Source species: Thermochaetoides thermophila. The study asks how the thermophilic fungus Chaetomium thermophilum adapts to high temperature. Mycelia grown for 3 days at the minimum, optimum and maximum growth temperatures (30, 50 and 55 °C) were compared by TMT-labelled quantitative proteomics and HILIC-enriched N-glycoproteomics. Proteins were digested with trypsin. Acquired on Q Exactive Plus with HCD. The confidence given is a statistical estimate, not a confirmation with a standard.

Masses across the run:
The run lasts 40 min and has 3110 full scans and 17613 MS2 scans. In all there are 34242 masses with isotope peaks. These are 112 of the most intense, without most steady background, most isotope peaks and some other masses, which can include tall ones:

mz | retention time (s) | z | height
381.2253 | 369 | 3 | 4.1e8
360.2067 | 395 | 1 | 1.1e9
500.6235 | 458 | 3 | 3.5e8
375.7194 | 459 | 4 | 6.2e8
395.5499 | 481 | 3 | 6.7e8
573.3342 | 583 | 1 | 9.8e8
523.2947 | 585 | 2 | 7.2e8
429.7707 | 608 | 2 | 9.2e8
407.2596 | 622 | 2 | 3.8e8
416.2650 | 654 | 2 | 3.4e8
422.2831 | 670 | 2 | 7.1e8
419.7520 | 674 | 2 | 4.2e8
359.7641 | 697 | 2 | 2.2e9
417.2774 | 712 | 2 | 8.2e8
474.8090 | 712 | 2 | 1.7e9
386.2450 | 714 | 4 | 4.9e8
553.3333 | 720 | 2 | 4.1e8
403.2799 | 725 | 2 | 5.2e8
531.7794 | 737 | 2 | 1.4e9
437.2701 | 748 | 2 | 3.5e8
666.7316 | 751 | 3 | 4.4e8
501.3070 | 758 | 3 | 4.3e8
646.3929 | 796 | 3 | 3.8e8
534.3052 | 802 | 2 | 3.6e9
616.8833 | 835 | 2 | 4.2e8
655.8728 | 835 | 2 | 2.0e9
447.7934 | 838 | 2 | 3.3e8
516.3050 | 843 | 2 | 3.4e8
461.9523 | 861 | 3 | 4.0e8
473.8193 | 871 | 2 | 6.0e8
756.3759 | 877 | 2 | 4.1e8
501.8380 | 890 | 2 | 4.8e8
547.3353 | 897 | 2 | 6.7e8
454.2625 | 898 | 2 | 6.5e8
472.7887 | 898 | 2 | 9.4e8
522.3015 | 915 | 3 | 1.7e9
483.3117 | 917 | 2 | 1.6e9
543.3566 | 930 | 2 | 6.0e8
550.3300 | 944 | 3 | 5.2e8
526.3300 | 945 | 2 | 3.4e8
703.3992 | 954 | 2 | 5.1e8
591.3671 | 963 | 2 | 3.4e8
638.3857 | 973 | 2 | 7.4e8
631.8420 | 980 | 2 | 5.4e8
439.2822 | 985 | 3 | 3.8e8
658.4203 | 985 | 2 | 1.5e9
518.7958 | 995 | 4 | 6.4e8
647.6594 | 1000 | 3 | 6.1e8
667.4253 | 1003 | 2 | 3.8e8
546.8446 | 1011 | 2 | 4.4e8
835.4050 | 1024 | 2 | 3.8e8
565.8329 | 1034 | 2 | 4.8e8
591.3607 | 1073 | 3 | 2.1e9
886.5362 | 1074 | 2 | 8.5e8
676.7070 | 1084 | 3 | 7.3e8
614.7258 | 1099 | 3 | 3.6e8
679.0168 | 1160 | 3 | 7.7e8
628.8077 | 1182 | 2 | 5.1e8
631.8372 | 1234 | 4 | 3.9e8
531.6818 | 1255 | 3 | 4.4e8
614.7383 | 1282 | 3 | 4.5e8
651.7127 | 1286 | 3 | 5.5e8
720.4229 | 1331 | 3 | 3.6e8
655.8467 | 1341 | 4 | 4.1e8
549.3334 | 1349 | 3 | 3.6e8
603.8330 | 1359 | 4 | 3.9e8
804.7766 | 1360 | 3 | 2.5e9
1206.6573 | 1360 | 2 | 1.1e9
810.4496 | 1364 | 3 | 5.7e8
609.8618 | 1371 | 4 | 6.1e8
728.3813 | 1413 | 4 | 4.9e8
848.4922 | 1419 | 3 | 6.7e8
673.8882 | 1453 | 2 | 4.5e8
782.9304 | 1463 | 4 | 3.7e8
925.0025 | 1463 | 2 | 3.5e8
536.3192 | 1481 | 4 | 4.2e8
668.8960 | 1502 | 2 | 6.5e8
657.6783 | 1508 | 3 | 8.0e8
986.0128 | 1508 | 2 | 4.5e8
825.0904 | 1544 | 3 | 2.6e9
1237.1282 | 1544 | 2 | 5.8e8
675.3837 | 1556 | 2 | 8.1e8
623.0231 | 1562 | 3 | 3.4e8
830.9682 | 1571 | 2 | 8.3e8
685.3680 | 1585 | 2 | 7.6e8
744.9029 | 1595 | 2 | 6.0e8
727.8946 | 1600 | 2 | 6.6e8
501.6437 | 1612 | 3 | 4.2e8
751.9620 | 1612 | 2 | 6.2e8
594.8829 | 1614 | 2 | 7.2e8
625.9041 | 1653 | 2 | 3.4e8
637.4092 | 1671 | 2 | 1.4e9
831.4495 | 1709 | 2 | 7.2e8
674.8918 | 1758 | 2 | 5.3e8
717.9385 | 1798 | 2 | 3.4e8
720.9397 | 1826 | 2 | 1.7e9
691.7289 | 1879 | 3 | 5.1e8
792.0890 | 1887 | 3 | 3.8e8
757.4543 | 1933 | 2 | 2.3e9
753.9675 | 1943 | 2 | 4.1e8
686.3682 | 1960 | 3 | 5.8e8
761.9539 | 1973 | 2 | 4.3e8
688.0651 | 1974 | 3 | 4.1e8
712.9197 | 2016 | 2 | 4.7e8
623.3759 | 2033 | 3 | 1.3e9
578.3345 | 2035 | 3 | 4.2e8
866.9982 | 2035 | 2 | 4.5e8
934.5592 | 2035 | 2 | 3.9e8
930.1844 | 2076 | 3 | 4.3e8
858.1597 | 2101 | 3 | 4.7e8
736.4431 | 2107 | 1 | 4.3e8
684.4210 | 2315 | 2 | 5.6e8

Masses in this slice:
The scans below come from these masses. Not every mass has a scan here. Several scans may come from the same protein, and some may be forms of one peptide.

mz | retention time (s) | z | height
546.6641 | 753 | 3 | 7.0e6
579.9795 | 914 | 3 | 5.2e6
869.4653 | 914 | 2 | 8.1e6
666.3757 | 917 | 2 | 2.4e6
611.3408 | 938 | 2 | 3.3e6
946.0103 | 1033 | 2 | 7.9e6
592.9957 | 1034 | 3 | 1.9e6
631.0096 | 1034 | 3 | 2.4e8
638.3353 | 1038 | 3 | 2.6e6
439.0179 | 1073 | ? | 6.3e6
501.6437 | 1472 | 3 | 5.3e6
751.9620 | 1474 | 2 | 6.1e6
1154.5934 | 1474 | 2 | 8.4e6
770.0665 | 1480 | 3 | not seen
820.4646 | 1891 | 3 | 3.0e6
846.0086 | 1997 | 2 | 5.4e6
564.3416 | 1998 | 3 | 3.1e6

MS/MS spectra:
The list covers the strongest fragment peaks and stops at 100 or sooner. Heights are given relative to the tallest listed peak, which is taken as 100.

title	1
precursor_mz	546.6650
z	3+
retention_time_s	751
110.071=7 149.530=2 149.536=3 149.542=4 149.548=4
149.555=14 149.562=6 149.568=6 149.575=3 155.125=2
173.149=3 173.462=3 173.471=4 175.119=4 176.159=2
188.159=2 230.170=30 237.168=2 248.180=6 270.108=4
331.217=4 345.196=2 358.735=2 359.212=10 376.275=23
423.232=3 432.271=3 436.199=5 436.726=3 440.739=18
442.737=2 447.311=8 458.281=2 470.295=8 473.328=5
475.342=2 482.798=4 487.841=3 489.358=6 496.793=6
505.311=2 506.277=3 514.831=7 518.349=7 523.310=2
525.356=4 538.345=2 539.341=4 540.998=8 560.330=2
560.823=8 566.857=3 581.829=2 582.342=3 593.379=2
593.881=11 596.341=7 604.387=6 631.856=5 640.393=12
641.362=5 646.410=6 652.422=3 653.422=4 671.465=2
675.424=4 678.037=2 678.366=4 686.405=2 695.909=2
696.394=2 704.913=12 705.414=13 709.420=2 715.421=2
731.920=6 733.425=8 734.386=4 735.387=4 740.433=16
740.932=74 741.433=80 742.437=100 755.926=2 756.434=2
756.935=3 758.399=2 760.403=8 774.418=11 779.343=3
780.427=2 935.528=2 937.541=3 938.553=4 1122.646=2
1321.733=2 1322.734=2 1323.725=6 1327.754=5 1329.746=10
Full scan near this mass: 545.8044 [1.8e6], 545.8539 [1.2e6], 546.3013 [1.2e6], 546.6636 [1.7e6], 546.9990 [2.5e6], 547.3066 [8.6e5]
Annotation: y1 376.275, y2 447.311, y3 518.349, y4 646.410, y6++ 566.857, y7++ 640.393, b1 359.212, b2 506.277, b3++ 432.271, b4++ 496.793, b5++ 560.823, b6++ 596.341, b7++ 631.856, a1 331.217, whole tag 230.170
Top hit: [TMT6plex]-EFK[TMT6plex]EQAAK[TMT6plex]
Assignment confidence: confident
Protein: Nucleoporin NSP1 (NSP1, G0SBQ3, Chaetomium thermophilum)

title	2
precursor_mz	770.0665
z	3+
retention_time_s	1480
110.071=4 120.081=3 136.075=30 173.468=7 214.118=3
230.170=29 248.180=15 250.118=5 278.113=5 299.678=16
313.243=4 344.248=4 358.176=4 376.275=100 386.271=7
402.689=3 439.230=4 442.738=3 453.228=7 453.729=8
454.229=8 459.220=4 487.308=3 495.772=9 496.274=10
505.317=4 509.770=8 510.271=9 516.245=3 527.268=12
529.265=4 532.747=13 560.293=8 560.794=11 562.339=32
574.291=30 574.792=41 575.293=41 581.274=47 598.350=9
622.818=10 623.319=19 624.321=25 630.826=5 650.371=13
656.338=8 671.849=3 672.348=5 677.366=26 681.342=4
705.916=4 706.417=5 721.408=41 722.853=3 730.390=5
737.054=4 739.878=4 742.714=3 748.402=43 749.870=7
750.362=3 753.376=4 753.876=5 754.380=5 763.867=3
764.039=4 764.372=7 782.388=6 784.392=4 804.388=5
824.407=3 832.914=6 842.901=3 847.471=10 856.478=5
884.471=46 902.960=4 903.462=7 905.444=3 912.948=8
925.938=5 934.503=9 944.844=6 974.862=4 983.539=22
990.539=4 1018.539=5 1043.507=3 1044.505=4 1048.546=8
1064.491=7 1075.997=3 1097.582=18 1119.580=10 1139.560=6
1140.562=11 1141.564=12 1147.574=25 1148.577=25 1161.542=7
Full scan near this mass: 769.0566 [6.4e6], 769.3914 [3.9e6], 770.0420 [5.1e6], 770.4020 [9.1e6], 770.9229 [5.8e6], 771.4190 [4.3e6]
Annotation: y1 376.275, y2 505.317, y3 562.339, y4 677.366, y5 748.402, y6 847.471, y7 934.503, y8 1048.546, b3 487.308, b4 650.371, b5 721.408, b6 884.471, b7 983.539, b8 1097.582, y5-H2O 730.390, a6 856.478, imm. Y 136.075, whole tag 230.170
Top hit: [TMT6plex]-SLGYAYVNYNSVADGEK[TMT6plex]
Assignment confidence: confident
Protein: Polyadenylate-binding protein (CTHT_0042990, G0SAP2, Chaetomium thermophilum)

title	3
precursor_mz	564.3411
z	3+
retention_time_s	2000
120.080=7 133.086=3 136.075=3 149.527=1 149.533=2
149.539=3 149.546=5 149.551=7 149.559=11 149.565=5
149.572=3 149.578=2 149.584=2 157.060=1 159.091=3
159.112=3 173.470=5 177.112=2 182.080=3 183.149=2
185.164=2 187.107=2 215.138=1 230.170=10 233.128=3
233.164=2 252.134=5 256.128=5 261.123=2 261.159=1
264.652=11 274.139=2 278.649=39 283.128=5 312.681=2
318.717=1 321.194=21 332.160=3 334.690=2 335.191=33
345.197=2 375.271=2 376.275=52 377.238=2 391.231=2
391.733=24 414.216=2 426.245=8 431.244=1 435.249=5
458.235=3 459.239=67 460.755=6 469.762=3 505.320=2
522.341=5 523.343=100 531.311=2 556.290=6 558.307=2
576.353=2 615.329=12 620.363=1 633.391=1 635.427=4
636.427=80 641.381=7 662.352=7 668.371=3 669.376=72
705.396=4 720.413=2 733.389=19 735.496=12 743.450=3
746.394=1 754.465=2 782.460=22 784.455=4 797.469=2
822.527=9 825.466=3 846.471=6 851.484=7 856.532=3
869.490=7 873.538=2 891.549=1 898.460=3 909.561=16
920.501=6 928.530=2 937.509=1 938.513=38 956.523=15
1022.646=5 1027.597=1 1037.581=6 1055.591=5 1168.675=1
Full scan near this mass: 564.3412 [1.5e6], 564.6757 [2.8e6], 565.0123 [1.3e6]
Annotation: y1 376.275, y2 523.343, y3 636.427, y3++ 318.717, y4 735.496, y5 822.527, y6 909.561, y7 1022.646, b1 345.197, b2 459.239, b3 556.290, b4 669.376, b5 782.460, b6 869.490, b7 956.523, b8 1055.591, b9 1168.675, y6-H2O 891.549, b6-H2O 851.484, b7-H2O 938.513, b8-H2O 1037.581, a2 431.244, a4 641.381, a5 754.465, a7 928.530, a8 1027.597, internal SV-CO 159.112, internal SV 187.107, internal LF-CO 233.164, internal SSV-H2O 256.128, internal LF 261.159, internal SSV 274.139, imm. F 120.080, whole tag 230.170
Top hit: [TMT6plex]-DNPLLSSVLFK[TMT6plex]
Assignment confidence: confident
Protein: 14-3-3 domain-containing protein (CTHT_0065930, G0SGD5, Chaetomium thermophilum)

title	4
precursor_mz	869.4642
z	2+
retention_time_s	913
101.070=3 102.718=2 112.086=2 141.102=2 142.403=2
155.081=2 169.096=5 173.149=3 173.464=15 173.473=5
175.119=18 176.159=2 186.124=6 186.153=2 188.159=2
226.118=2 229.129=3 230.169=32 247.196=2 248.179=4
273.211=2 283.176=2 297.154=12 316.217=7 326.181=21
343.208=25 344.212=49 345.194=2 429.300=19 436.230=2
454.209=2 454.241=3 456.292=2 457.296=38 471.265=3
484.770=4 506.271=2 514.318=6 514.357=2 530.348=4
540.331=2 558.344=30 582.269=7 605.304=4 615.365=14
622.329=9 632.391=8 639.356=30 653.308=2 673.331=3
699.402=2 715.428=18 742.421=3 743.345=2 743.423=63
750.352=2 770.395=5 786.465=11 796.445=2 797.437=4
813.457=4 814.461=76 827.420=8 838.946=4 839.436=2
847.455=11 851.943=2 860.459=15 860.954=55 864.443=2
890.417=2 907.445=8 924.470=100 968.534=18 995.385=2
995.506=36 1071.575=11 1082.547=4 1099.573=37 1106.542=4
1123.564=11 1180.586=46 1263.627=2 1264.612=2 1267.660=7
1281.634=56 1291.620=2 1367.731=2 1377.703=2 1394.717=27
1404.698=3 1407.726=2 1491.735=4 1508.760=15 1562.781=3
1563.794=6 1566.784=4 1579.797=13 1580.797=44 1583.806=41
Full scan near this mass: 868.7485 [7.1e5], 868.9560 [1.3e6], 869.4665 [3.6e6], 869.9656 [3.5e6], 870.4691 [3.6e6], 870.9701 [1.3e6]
Annotation: y1 175.119, y3 343.208, y4 471.265, y6 639.356, y7 770.395, y8 827.420, y9 924.470, y10 995.506, y11 1123.564, y12 1180.586, y13 1281.634, y14 1394.717, b1 344.212, b2 457.296, b3 558.344, b4 615.365, b5 743.423, b6 814.461, b8 968.534, b9 1099.573, b11 1267.660, y2-NH3 229.129, y3-NH3 326.181, y4-NH3 454.241, y6-NH3 622.329, y9-NH3 907.445, y11-NH3 1106.542, y13-H2O 1263.627, y13-NH3 1264.612, b3-H2O 540.331, b6-H2O 796.445, b6-NH3 797.437, b9-NH3 1082.547, b12-H2O 1377.703, a1 316.217, a2 429.300, a3 530.348, a5 715.428, a6 786.465, a9 1071.575, precursor-H2O++ 860.459, precursor-NH3++ 860.954, internal AP-CO 141.102, internal PG 155.081, internal AP 169.096, internal QP 226.118, internal QAP 297.154, internal PGMPA 454.209, internal PGMPAQ 582.269, imm. Q 101.070, imm. R-NH3 112.086, whole tag 230.169
Top hit: [TMT6plex]-NLTGQAPGMPAQPAR
Assignment confidence: confident
Protein: Uncharacterized protein (CTHT_0039320, G0S3Y5, Chaetomium thermophilum)

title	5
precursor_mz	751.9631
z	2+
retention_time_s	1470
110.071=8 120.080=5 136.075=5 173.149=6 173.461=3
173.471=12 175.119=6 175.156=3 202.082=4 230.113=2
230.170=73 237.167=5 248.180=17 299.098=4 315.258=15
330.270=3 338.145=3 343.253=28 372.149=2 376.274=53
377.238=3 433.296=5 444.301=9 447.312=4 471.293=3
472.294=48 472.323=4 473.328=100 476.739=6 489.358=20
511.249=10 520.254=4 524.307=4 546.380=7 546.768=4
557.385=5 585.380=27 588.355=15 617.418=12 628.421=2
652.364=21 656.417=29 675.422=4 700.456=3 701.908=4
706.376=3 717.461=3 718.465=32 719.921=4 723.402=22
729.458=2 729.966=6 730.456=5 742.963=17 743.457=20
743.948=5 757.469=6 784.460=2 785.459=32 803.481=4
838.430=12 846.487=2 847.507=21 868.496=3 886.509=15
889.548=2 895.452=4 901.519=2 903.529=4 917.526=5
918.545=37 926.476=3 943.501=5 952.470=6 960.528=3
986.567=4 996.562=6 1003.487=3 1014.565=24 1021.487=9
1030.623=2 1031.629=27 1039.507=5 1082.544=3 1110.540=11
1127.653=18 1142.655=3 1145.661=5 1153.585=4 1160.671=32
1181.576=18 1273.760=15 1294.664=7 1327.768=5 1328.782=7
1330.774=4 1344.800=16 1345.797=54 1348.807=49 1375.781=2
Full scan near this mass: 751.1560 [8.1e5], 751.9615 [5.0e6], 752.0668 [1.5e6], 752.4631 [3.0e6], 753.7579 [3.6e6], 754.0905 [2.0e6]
Annotation: y1 376.274, y2 489.358, y3 617.418, y4 718.465, y5 847.507, y6 918.545, y7 1031.629, y8 1160.671, b1 343.253, b2 472.294, b3 585.380, b4 656.417, b5 785.459, b6 886.509, b7 1014.565, b8 1127.653, y4-H2O 700.456, y6-NH3 901.519, y8-H2O 1142.655, b6-H2O 868.496, b7-H2O 996.562, a1 315.258, a2 444.301, a3 557.385, a4 628.421, a5 757.469, a7 986.567, precursor-H2O++ 742.963, internal TQ 230.113, whole tag 230.170
Top hit: [TMT6plex]-LELAETQLK[TMT6plex]
Assignment confidence: confident
Protein: Uncharacterized protein (CTHT_0063810, G0SEH9, Chaetomium thermophilum)

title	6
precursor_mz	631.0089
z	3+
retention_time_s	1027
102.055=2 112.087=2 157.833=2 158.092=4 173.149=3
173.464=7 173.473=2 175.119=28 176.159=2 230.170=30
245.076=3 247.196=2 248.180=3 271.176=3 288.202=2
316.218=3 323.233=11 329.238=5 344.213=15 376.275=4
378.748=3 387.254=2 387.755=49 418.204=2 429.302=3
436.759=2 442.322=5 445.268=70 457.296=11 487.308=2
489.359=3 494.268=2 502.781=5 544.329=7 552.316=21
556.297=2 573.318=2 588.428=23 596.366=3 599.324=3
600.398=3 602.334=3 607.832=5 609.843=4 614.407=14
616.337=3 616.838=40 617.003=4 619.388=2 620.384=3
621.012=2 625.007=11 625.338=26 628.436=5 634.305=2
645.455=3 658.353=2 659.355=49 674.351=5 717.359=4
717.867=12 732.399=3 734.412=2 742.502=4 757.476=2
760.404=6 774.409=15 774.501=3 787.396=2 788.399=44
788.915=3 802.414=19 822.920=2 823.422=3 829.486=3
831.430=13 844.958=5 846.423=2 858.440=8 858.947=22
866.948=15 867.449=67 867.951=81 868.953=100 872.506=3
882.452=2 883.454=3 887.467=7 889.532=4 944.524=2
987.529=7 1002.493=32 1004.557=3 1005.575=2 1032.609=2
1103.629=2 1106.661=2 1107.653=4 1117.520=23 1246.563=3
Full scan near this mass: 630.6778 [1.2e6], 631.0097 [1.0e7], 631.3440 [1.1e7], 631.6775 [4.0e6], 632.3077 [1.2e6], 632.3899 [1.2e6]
Annotation: y1 175.119, y2 288.202, y3 645.455, y3++ 323.233, y4 774.501, y4++ 387.755, y5 889.532, y5++ 445.268, y6 1004.557, y6++ 502.781, y7 1103.629, y7++ 552.316, y8++ 616.838, y9++ 674.351, y10++ 717.867, y11++ 774.409, b1 344.213, b2 457.296, b3 544.329, b4 659.355, b5 788.399, b6 887.467, b7 1002.493, b8 1117.520, b9 1246.563, b10++ 802.414, y1-NH3 158.092, y2-NH3 271.176, y3-NH3 628.436, y4-NH3 757.476, y4-H2O++ 378.748, y5-NH3 872.506, y5-NH3++ 436.759, y6-NH3 987.529, y6-NH3++ 494.268, y8-H2O++ 607.832, a1 316.218, a2 429.302, a5 760.404, precursor-H2O+++ 625.007, precursor-NH3+++ 625.338, internal DE 245.076, internal EK[TMT6plex] 487.308, internal DEK[TMT6plex] 602.334, internal DDEK[TMT6plex] 717.359, imm. E 102.055, imm. R-NH3 112.087, whole tag 230.170
Top hit: [TMT6plex]-NLSDEVDDEK[TMT6plex]LR
Assignment confidence: confident
Protein: Polyadenylate-binding protein (CTHT_0042990, G0SAP2, Chaetomium thermophilum)

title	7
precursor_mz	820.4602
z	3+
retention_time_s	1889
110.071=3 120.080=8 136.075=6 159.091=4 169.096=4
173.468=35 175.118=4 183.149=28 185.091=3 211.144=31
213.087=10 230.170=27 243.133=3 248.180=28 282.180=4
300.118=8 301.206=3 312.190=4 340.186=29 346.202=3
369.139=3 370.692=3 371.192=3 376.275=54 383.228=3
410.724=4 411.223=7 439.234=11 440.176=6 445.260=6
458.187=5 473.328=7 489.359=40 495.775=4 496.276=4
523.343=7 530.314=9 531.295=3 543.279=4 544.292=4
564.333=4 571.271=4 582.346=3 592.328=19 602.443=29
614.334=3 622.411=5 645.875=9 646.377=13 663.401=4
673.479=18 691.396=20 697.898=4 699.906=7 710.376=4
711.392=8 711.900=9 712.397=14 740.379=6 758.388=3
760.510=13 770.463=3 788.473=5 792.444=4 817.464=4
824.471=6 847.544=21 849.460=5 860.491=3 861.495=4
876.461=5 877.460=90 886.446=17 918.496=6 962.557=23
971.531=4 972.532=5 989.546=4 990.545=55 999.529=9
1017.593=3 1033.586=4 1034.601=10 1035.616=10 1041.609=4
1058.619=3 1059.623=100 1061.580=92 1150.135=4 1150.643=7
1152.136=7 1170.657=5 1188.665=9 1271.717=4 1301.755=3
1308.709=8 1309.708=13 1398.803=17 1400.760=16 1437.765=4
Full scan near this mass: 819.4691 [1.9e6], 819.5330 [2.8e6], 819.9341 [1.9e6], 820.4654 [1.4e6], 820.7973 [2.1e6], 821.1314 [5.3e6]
Annotation: y1 376.275, y2 489.359, y3 602.443, y4 673.479, y5 760.510, y6 847.544, y8 1059.623, y8++ 530.314, y9 1188.665, y10 1301.755, y11 1398.803, y11++ 699.906, b2 445.260, b3 592.328, b4 691.396, b6 877.460, b7 990.545, b8 1061.580, b10 1271.717, b11 1400.760, y8-H2O 1041.609, y9-H2O 1170.657, b7-H2O 972.532, a3 564.333, a4 663.401, a6 849.460, a8 1033.586, internal AP 169.096, internal PL-CO 183.149, internal PD-CO 185.091, internal PL 211.144, internal PD 213.087, internal LE 243.133, internal IAP 282.180, internal PDS 300.118, internal PLE 340.186, internal EGIA 371.192, internal APLE 411.223, internal PDSSA 458.187, internal PDSSAL 571.271, imm. F 120.080, whole tag 230.170
Top hit: [TMT6plex]-SQFVEGIAPLEPDSSALLK[TMT6plex]
Assignment confidence: confident
Protein: LRR-containing protein second PH domain-containing protein (CTHT_0022870, G0S4H7, Chaetomium thermophilum)

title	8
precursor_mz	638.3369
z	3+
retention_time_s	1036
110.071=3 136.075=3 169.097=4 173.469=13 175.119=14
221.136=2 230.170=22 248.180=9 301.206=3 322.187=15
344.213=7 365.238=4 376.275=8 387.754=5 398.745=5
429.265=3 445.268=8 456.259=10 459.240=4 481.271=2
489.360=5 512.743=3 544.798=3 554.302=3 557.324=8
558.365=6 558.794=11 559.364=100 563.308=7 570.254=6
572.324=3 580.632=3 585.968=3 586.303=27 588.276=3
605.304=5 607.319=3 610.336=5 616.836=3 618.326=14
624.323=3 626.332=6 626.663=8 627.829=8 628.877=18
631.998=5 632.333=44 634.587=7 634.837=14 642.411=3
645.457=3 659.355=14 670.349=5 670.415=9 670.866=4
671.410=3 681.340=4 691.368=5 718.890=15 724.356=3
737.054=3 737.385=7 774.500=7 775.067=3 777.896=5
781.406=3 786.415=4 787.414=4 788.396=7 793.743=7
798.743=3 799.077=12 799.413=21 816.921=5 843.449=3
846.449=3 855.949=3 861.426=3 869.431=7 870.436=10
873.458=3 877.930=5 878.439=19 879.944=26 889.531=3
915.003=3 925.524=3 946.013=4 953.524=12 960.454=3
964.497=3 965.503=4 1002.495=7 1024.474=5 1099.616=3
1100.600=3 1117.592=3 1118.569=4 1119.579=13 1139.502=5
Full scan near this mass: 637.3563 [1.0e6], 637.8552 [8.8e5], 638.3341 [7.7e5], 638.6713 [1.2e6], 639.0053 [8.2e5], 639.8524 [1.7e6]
Compared with scan 6, the neutral mass is about 21.98 Da heavier. Recurring here: that scan's b4, b5, y1, y3, y4, y4++, y5 and y5++. Moved by the same mass, divided by the ion's charge: that scan's b7 to 1024.474, b8 to 1139.502, y7++ to 563.308, y8++ to 627.829.
Annotation: y1 175.119, y3 645.457, y4 774.500, y4++ 387.754, y5 889.531, y5++ 445.268, y7++ 563.308, y8++ 627.829, b1 344.213, b4 659.355, b5 788.396, b7 1024.474, b8 1139.502, y7-H2O++ 554.302, b6-NH3 870.436, b11-NH3++ 861.426, precursor-H2O+++ 632.333, whole tag 230.170
Top hit: [TMT6plex]-NLSDEVDDEK[TMT6plex]LR with a sodium ion in place of a proton (+21.982 Da) (unlocalised)
Assignment confidence: probable
Protein: Polyadenylate-binding protein (CTHT_0042990, G0SAP2, Chaetomium thermophilum)

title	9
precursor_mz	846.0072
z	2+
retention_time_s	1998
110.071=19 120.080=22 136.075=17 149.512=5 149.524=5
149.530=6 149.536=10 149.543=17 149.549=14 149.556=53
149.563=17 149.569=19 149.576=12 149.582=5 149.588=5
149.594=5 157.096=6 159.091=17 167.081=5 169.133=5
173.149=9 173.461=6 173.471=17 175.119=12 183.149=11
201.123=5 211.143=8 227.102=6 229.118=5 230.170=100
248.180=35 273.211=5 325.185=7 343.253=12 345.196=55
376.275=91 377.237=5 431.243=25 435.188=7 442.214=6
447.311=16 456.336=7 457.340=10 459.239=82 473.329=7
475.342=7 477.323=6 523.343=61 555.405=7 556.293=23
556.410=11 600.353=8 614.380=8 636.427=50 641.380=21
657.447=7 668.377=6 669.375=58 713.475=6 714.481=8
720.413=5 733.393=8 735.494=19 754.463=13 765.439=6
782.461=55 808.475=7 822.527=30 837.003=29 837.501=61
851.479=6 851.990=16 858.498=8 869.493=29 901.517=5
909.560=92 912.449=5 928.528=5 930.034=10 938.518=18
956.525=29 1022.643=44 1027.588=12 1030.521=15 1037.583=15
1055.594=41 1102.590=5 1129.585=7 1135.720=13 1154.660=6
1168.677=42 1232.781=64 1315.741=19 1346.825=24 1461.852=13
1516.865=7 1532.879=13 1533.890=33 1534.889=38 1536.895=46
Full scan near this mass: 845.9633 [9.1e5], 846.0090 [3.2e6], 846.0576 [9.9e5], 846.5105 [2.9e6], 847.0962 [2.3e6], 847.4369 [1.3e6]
The same neutral mass as scan 3, in a different charge state and at about the same time. The peaks in common include scan 3's b9, y1, y2, y3, y4, y5, y6 and y7.
Annotation: y1 376.275, y2 523.343, y3 636.427, y4 735.494, y5 822.527, y6 909.560, y7 1022.643, y8 1135.720, y9 1232.781, y10 1346.825, b1 345.196, b2 459.239, b3 556.293, b4 669.375, b5 782.461, b6 869.493, b7 956.525, b8 1055.594, b9 1168.677, b10 1315.741, b2-NH3 442.214, b5-NH3 765.439, b6-H2O 851.479, b7-H2O 938.518, b8-H2O 1037.583, a2 431.243, a4 641.380, a5 754.463, a7 928.528, precursor-H2O++ 837.003, precursor-NH3++ 837.501, internal PL-CO 183.149, internal LS 201.123, internal PL 211.143, internal NPL 325.185, imm. F 120.080, whole tag 230.170
Top hit: [TMT6plex]-DNPLLSSVLFK[TMT6plex]
Assignment confidence: confident
Protein: 14-3-3 domain-containing protein (CTHT_0065930, G0SGD5, Chaetomium thermophilum)

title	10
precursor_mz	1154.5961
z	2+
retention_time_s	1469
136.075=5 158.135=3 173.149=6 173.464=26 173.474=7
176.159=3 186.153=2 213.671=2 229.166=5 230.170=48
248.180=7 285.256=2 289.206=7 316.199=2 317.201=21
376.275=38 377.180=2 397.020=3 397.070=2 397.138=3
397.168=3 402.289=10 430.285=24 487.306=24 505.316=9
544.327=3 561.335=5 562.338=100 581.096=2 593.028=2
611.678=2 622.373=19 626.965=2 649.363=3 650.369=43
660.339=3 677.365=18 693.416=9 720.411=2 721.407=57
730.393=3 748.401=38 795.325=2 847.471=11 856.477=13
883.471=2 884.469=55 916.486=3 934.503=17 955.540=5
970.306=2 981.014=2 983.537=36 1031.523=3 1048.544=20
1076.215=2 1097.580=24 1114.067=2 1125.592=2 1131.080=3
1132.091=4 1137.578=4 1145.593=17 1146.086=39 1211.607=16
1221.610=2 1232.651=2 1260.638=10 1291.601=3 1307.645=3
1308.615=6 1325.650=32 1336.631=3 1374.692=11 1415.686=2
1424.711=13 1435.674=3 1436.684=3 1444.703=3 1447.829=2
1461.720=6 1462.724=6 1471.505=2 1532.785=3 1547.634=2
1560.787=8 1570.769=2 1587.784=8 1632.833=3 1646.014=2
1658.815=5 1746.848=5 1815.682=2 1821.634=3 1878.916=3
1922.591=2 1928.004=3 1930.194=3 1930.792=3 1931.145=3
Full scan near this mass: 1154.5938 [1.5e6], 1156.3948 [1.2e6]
The same neutral mass as scan 2, at another charge and at about the same time. Shared peaks include scan 2's y1, y2, y3, y4, y5, y6, y7 and y8.
Annotation: y1 376.275, y2 505.316, y3 562.338, y4 677.365, y5 748.401, y6 847.471, y7 934.503, y8 1048.544, y9 1211.607, y10 1325.650, y11 1424.711, y12 1587.784, y13 1658.815, y15 1878.916, b1 317.201, b2 430.285, b3 487.306, b4 650.369, b5 721.407, b6 884.469, b7 983.537, b8 1097.580, b9 1260.638, b10 1374.692, b11 1461.720, b12 1560.787, b14 1746.848, y3-H2O 544.327, y4-NH3 660.339, y5-H2O 730.393, y7-H2O 916.486, y8-NH3 1031.523, y10-H2O 1307.645, y10-NH3 1308.615, b11-NH3 1444.703, a1 289.206, a2 402.289, a4 622.373, a5 693.416, a6 856.477, a7 955.540, a9 1232.651, a12 1532.785, precursor-H2O++ 1145.593, precursor-NH3++ 1146.086, internal YVN 377.180, imm. Y 136.075, whole tag 230.170, b11 iso1 1462.724
Top hit: [TMT6plex]-SLGYAYVNYNSVADGEK[TMT6plex]
Assignment confidence: confident
Protein: Polyadenylate-binding protein (CTHT_0042990, G0SAP2, Chaetomium thermophilum)

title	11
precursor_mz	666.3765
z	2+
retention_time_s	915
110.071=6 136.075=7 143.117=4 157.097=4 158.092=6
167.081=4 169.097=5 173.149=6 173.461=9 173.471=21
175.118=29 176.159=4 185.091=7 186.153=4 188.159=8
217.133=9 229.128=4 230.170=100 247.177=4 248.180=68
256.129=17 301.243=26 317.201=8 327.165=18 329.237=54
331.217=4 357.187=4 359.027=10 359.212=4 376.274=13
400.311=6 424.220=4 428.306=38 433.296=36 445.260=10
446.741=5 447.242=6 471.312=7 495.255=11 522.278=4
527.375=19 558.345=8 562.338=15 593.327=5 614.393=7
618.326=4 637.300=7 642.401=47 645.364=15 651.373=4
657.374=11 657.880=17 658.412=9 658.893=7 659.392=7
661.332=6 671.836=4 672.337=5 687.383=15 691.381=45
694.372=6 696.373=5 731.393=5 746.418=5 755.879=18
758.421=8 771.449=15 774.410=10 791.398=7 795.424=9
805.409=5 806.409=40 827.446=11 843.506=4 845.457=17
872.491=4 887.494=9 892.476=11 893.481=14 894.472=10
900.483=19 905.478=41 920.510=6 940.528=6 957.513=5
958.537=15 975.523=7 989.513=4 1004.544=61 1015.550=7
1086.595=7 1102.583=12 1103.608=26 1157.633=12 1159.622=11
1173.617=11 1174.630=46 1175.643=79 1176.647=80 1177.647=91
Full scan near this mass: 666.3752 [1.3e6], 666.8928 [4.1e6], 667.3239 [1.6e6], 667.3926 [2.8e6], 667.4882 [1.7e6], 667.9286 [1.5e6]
Annotation: y1 175.118, y6 645.364, y7 774.410, y8 887.494, y9 1015.550, b1 317.201, b2 445.260, b3 558.345, b4 687.383, b5 758.421, b6 845.457, b7 958.537, b8 1086.595, b9 1157.633, y1-NH3 158.092, y2-NH3 229.128, y3-NH3 357.187, b6-H2O 827.446, b7-H2O 940.528, a4 659.392, precursor-H2O++ 657.374, whole tag 230.170, precursor-H2O++ iso1 657.880
Top hit: [TMT6plex]-SQLEASIQAR
Assignment confidence: probable
Protein: Polyadenylate-binding protein (CTHT_0042990, G0SAP2, Chaetomium thermophilum)

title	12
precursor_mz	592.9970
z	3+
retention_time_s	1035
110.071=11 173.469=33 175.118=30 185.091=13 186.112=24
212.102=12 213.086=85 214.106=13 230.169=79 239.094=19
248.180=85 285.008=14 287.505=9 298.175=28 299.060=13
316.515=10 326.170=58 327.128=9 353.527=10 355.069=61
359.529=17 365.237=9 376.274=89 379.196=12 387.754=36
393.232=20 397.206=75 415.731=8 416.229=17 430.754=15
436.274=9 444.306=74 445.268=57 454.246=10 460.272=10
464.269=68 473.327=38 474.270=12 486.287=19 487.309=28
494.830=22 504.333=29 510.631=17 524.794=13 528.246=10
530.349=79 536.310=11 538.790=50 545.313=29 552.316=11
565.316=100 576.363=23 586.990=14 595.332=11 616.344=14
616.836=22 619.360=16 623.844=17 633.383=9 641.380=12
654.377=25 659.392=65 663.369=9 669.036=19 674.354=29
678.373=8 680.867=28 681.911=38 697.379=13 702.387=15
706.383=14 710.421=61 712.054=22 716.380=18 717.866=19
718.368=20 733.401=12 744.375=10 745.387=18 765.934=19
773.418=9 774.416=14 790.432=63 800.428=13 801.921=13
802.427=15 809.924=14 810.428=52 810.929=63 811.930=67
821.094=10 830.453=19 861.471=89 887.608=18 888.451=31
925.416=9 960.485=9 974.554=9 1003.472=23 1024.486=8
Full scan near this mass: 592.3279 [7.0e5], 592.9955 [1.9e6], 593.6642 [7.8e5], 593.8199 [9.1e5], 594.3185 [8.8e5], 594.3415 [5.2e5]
Compared with scan 6, this peptide measures about 114.04 Da lighter. The two peak together, so the shorter may have broken off the longer in the ion source. Shared peaks include that scan's y1, y4++, y5++, y7++, y8++ and y10++. Shifted by that mass: scan 6's b4 to 545.313 (b3 here), b5 to 674.354 (b4 here), b6 to 773.418 (b5 here), b7 to 888.451 (b6 here), b8 to 1003.472 (b7 here).
Annotation: y1 175.118, y4++ 387.754, y5++ 445.268, y7++ 552.316, y8++ 616.836, y10++ 717.866, b3 545.313, b4 674.354, b5 773.418, b6 888.451, b7 1003.472, b9++ 745.387, precursor-H2O+++ 586.990, whole tag 230.169, y10++ iso1 718.368
Top hit: [TMT6plex]-LSDEVDDEK[TMT6plex]LR
Assignment confidence: likely
Protein: Polyadenylate-binding protein (CTHT_0042990, G0SAP2, Chaetomium thermophilum), if the peptide is right

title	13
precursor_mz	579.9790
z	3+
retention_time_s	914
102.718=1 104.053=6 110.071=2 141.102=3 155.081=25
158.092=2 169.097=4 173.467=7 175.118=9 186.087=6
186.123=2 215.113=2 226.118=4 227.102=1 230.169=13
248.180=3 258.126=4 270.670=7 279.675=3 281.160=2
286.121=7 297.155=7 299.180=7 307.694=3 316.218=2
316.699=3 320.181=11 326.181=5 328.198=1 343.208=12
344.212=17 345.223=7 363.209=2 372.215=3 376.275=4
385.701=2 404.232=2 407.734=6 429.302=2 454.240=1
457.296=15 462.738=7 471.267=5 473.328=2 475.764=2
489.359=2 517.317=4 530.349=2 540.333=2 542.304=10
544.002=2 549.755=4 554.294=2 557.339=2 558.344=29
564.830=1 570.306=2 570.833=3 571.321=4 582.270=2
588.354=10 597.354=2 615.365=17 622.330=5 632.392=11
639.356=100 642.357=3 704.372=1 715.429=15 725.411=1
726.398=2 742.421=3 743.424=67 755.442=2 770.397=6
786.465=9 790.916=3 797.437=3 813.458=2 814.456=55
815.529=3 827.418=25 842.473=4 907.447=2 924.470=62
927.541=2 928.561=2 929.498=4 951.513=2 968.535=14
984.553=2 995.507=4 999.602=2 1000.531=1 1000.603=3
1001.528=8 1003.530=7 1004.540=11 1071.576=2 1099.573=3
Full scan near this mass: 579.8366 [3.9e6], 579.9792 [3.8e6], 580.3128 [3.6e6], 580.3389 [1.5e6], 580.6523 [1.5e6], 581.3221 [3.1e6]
The same neutral mass as scan 4, in a different charge state and at about the same time. The peaks in common include scan 4's y1, y3, y4, y6, y7, y8, y9 and y10.
Annotation: y1 175.118, y3 343.208, y4 471.267, y5 542.304, y6 639.356, y6++ 320.181, y7 770.397, y7++ 385.701, y8 827.418, y9 924.470, y9++ 462.738, y10 995.507, b1 344.212, b2 457.296, b3 558.344, b4 615.365, b5 743.424, b6 814.456, b8 968.535, b9 1099.573, y1-NH3 158.092, y3-NH3 326.181, y4-NH3 454.240, y6-NH3 622.330, y9-NH3 907.447, b3-H2O 540.333, b4-H2O 597.354, b5-H2O 725.411, b5-NH3 726.398, b6-NH3 797.437, b8-NH3 951.513, a1 316.218, a2 429.302, a3 530.349, a5 715.429, a6 786.465, a9 1071.576, internal AP-CO 141.102, internal PG 155.081, internal AP 169.097, internal GQ 186.087, internal QP 226.118, internal PGM 286.121, internal QAP 297.155, internal PGMPAQ 582.270, imm. M 104.053, whole tag 230.169
Top hit: [TMT6plex]-NLTGQAPGMPAQPAR
Assignment confidence: confident
Protein: Uncharacterized protein (CTHT_0039320, G0S3Y5, Chaetomium thermophilum)

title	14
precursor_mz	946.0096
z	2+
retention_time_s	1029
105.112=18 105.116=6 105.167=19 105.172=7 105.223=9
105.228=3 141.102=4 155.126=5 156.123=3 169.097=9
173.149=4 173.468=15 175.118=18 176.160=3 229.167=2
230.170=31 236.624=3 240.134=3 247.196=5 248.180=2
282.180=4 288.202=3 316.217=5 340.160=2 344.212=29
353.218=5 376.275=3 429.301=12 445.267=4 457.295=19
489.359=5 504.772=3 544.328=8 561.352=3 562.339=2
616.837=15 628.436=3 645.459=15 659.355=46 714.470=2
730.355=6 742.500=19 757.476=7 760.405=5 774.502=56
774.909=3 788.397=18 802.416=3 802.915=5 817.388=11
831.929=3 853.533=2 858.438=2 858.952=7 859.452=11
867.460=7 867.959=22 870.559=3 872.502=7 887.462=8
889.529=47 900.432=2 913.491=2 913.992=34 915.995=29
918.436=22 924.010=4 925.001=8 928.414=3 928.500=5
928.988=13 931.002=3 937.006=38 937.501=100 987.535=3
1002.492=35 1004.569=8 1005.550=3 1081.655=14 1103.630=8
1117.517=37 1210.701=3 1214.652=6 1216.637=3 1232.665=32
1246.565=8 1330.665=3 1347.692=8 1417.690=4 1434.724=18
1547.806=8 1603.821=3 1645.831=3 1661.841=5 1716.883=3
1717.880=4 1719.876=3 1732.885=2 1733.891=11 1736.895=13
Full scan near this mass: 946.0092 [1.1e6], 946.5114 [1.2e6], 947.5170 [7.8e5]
The same neutral mass as scan 6, in a different charge state and at about the same time. The peaks in common include that scan's b10++, y1, y2, y3, y4, y5, y7 and y8++.
Annotation: y1 175.118, y2 288.202, y3 645.459, y4 774.502, y5 889.529, y7 1103.630, y8 1232.665, y8++ 616.837, y9 1347.692, y10 1434.724, y11 1547.806, b1 344.212, b2 457.295, b3 544.328, b4 659.355, b5 788.397, b6 887.462, b7 1002.492, b8 1117.517, b9 1246.565, b10 1603.821, b10++ 802.416, b11++ 858.952, y3-NH3 628.436, y4-NH3 757.476, y5-NH3 872.502, y6-NH3 987.535, y8-H2O 1214.652, y9-NH3 1330.665, y10-NH3 1417.690, a1 316.217, a2 429.301, a5 760.405, precursor-H2O++ 937.006, precursor-NH3++ 937.501, whole tag 230.170, b10++ iso1 802.915, b11++ iso1 859.452
Top hit: [TMT6plex]-NLSDEVDDEK[TMT6plex]LR
Assignment confidence: confident
Protein: Polyadenylate-binding protein (CTHT_0042990, G0SAP2, Chaetomium thermophilum)

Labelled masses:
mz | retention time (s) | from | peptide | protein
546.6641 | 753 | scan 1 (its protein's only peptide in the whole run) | [TMT6plex]-EFK[TMT6plex]EQAAK[TMT6plex] | NSP1 (rests on one peptide)
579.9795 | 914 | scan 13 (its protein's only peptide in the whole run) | [TMT6plex]-NLTGQAPGMPAQPAR | Uncharacterized protein (G0S3Y5) (rests on one peptide)
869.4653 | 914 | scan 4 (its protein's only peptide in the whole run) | [TMT6plex]-NLTGQAPGMPAQPAR | Uncharacterized protein (G0S3Y5) (rests on one peptide)
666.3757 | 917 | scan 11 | [TMT6plex]-SQLEASIQAR | Polyadenylate-binding protein (G0SAP2)
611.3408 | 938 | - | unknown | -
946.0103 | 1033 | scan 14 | [TMT6plex]-NLSDEVDDEK[TMT6plex]LR | Polyadenylate-binding protein (G0SAP2)
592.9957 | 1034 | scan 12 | [TMT6plex]-LSDEVDDEK[TMT6plex]LR (uncertain) | Polyadenylate-binding protein (G0SAP2), if the peptide is right
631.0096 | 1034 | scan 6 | [TMT6plex]-NLSDEVDDEK[TMT6plex]LR | Polyadenylate-binding protein (G0SAP2)
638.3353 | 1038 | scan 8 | [TMT6plex]-NLSDEVDDEK[TMT6plex]LR and a sodium ion in place of a proton (+21.982 Da), position not fixed by the fragments | Polyadenylate-binding protein (G0SAP2)
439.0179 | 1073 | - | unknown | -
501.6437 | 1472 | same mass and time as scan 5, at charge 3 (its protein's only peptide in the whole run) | [TMT6plex]-LELAETQLK[TMT6plex] | Uncharacterized protein (G0SEH9) (rests on one peptide)
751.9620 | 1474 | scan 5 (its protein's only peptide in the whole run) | [TMT6plex]-LELAETQLK[TMT6plex] | Uncharacterized protein (G0SEH9) (rests on one peptide)
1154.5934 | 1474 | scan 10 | [TMT6plex]-SLGYAYVNYNSVADGEK[TMT6plex] | Polyadenylate-binding protein (G0SAP2)
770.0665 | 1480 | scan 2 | [TMT6plex]-SLGYAYVNYNSVADGEK[TMT6plex] | Polyadenylate-binding protein (G0SAP2)
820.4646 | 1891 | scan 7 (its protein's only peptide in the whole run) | [TMT6plex]-SQFVEGIAPLEPDSSALLK[TMT6plex] | LRR-containing protein second PH domain-containing protein (G0S4H7) (rests on one peptide)
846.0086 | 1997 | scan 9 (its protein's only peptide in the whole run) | [TMT6plex]-DNPLLSSVLFK[TMT6plex] | 14-3-3 domain-containing protein (G0SGD5) (rests on one peptide)
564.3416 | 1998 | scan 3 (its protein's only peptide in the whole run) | [TMT6plex]-DNPLLSSVLFK[TMT6plex] | 14-3-3 domain-containing protein (G0SGD5) (rests on one peptide)

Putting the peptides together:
- Scans 2, 6, 8, 10, 11 and 14: 3 peptides of Polyadenylate-binding protein (CTHT_0042990, G0SAP2, Chaetomium thermophilum). These scans cover residues 108-124, 358-369 and 477-486 of its 777 residues. Scan 12 may belong here too.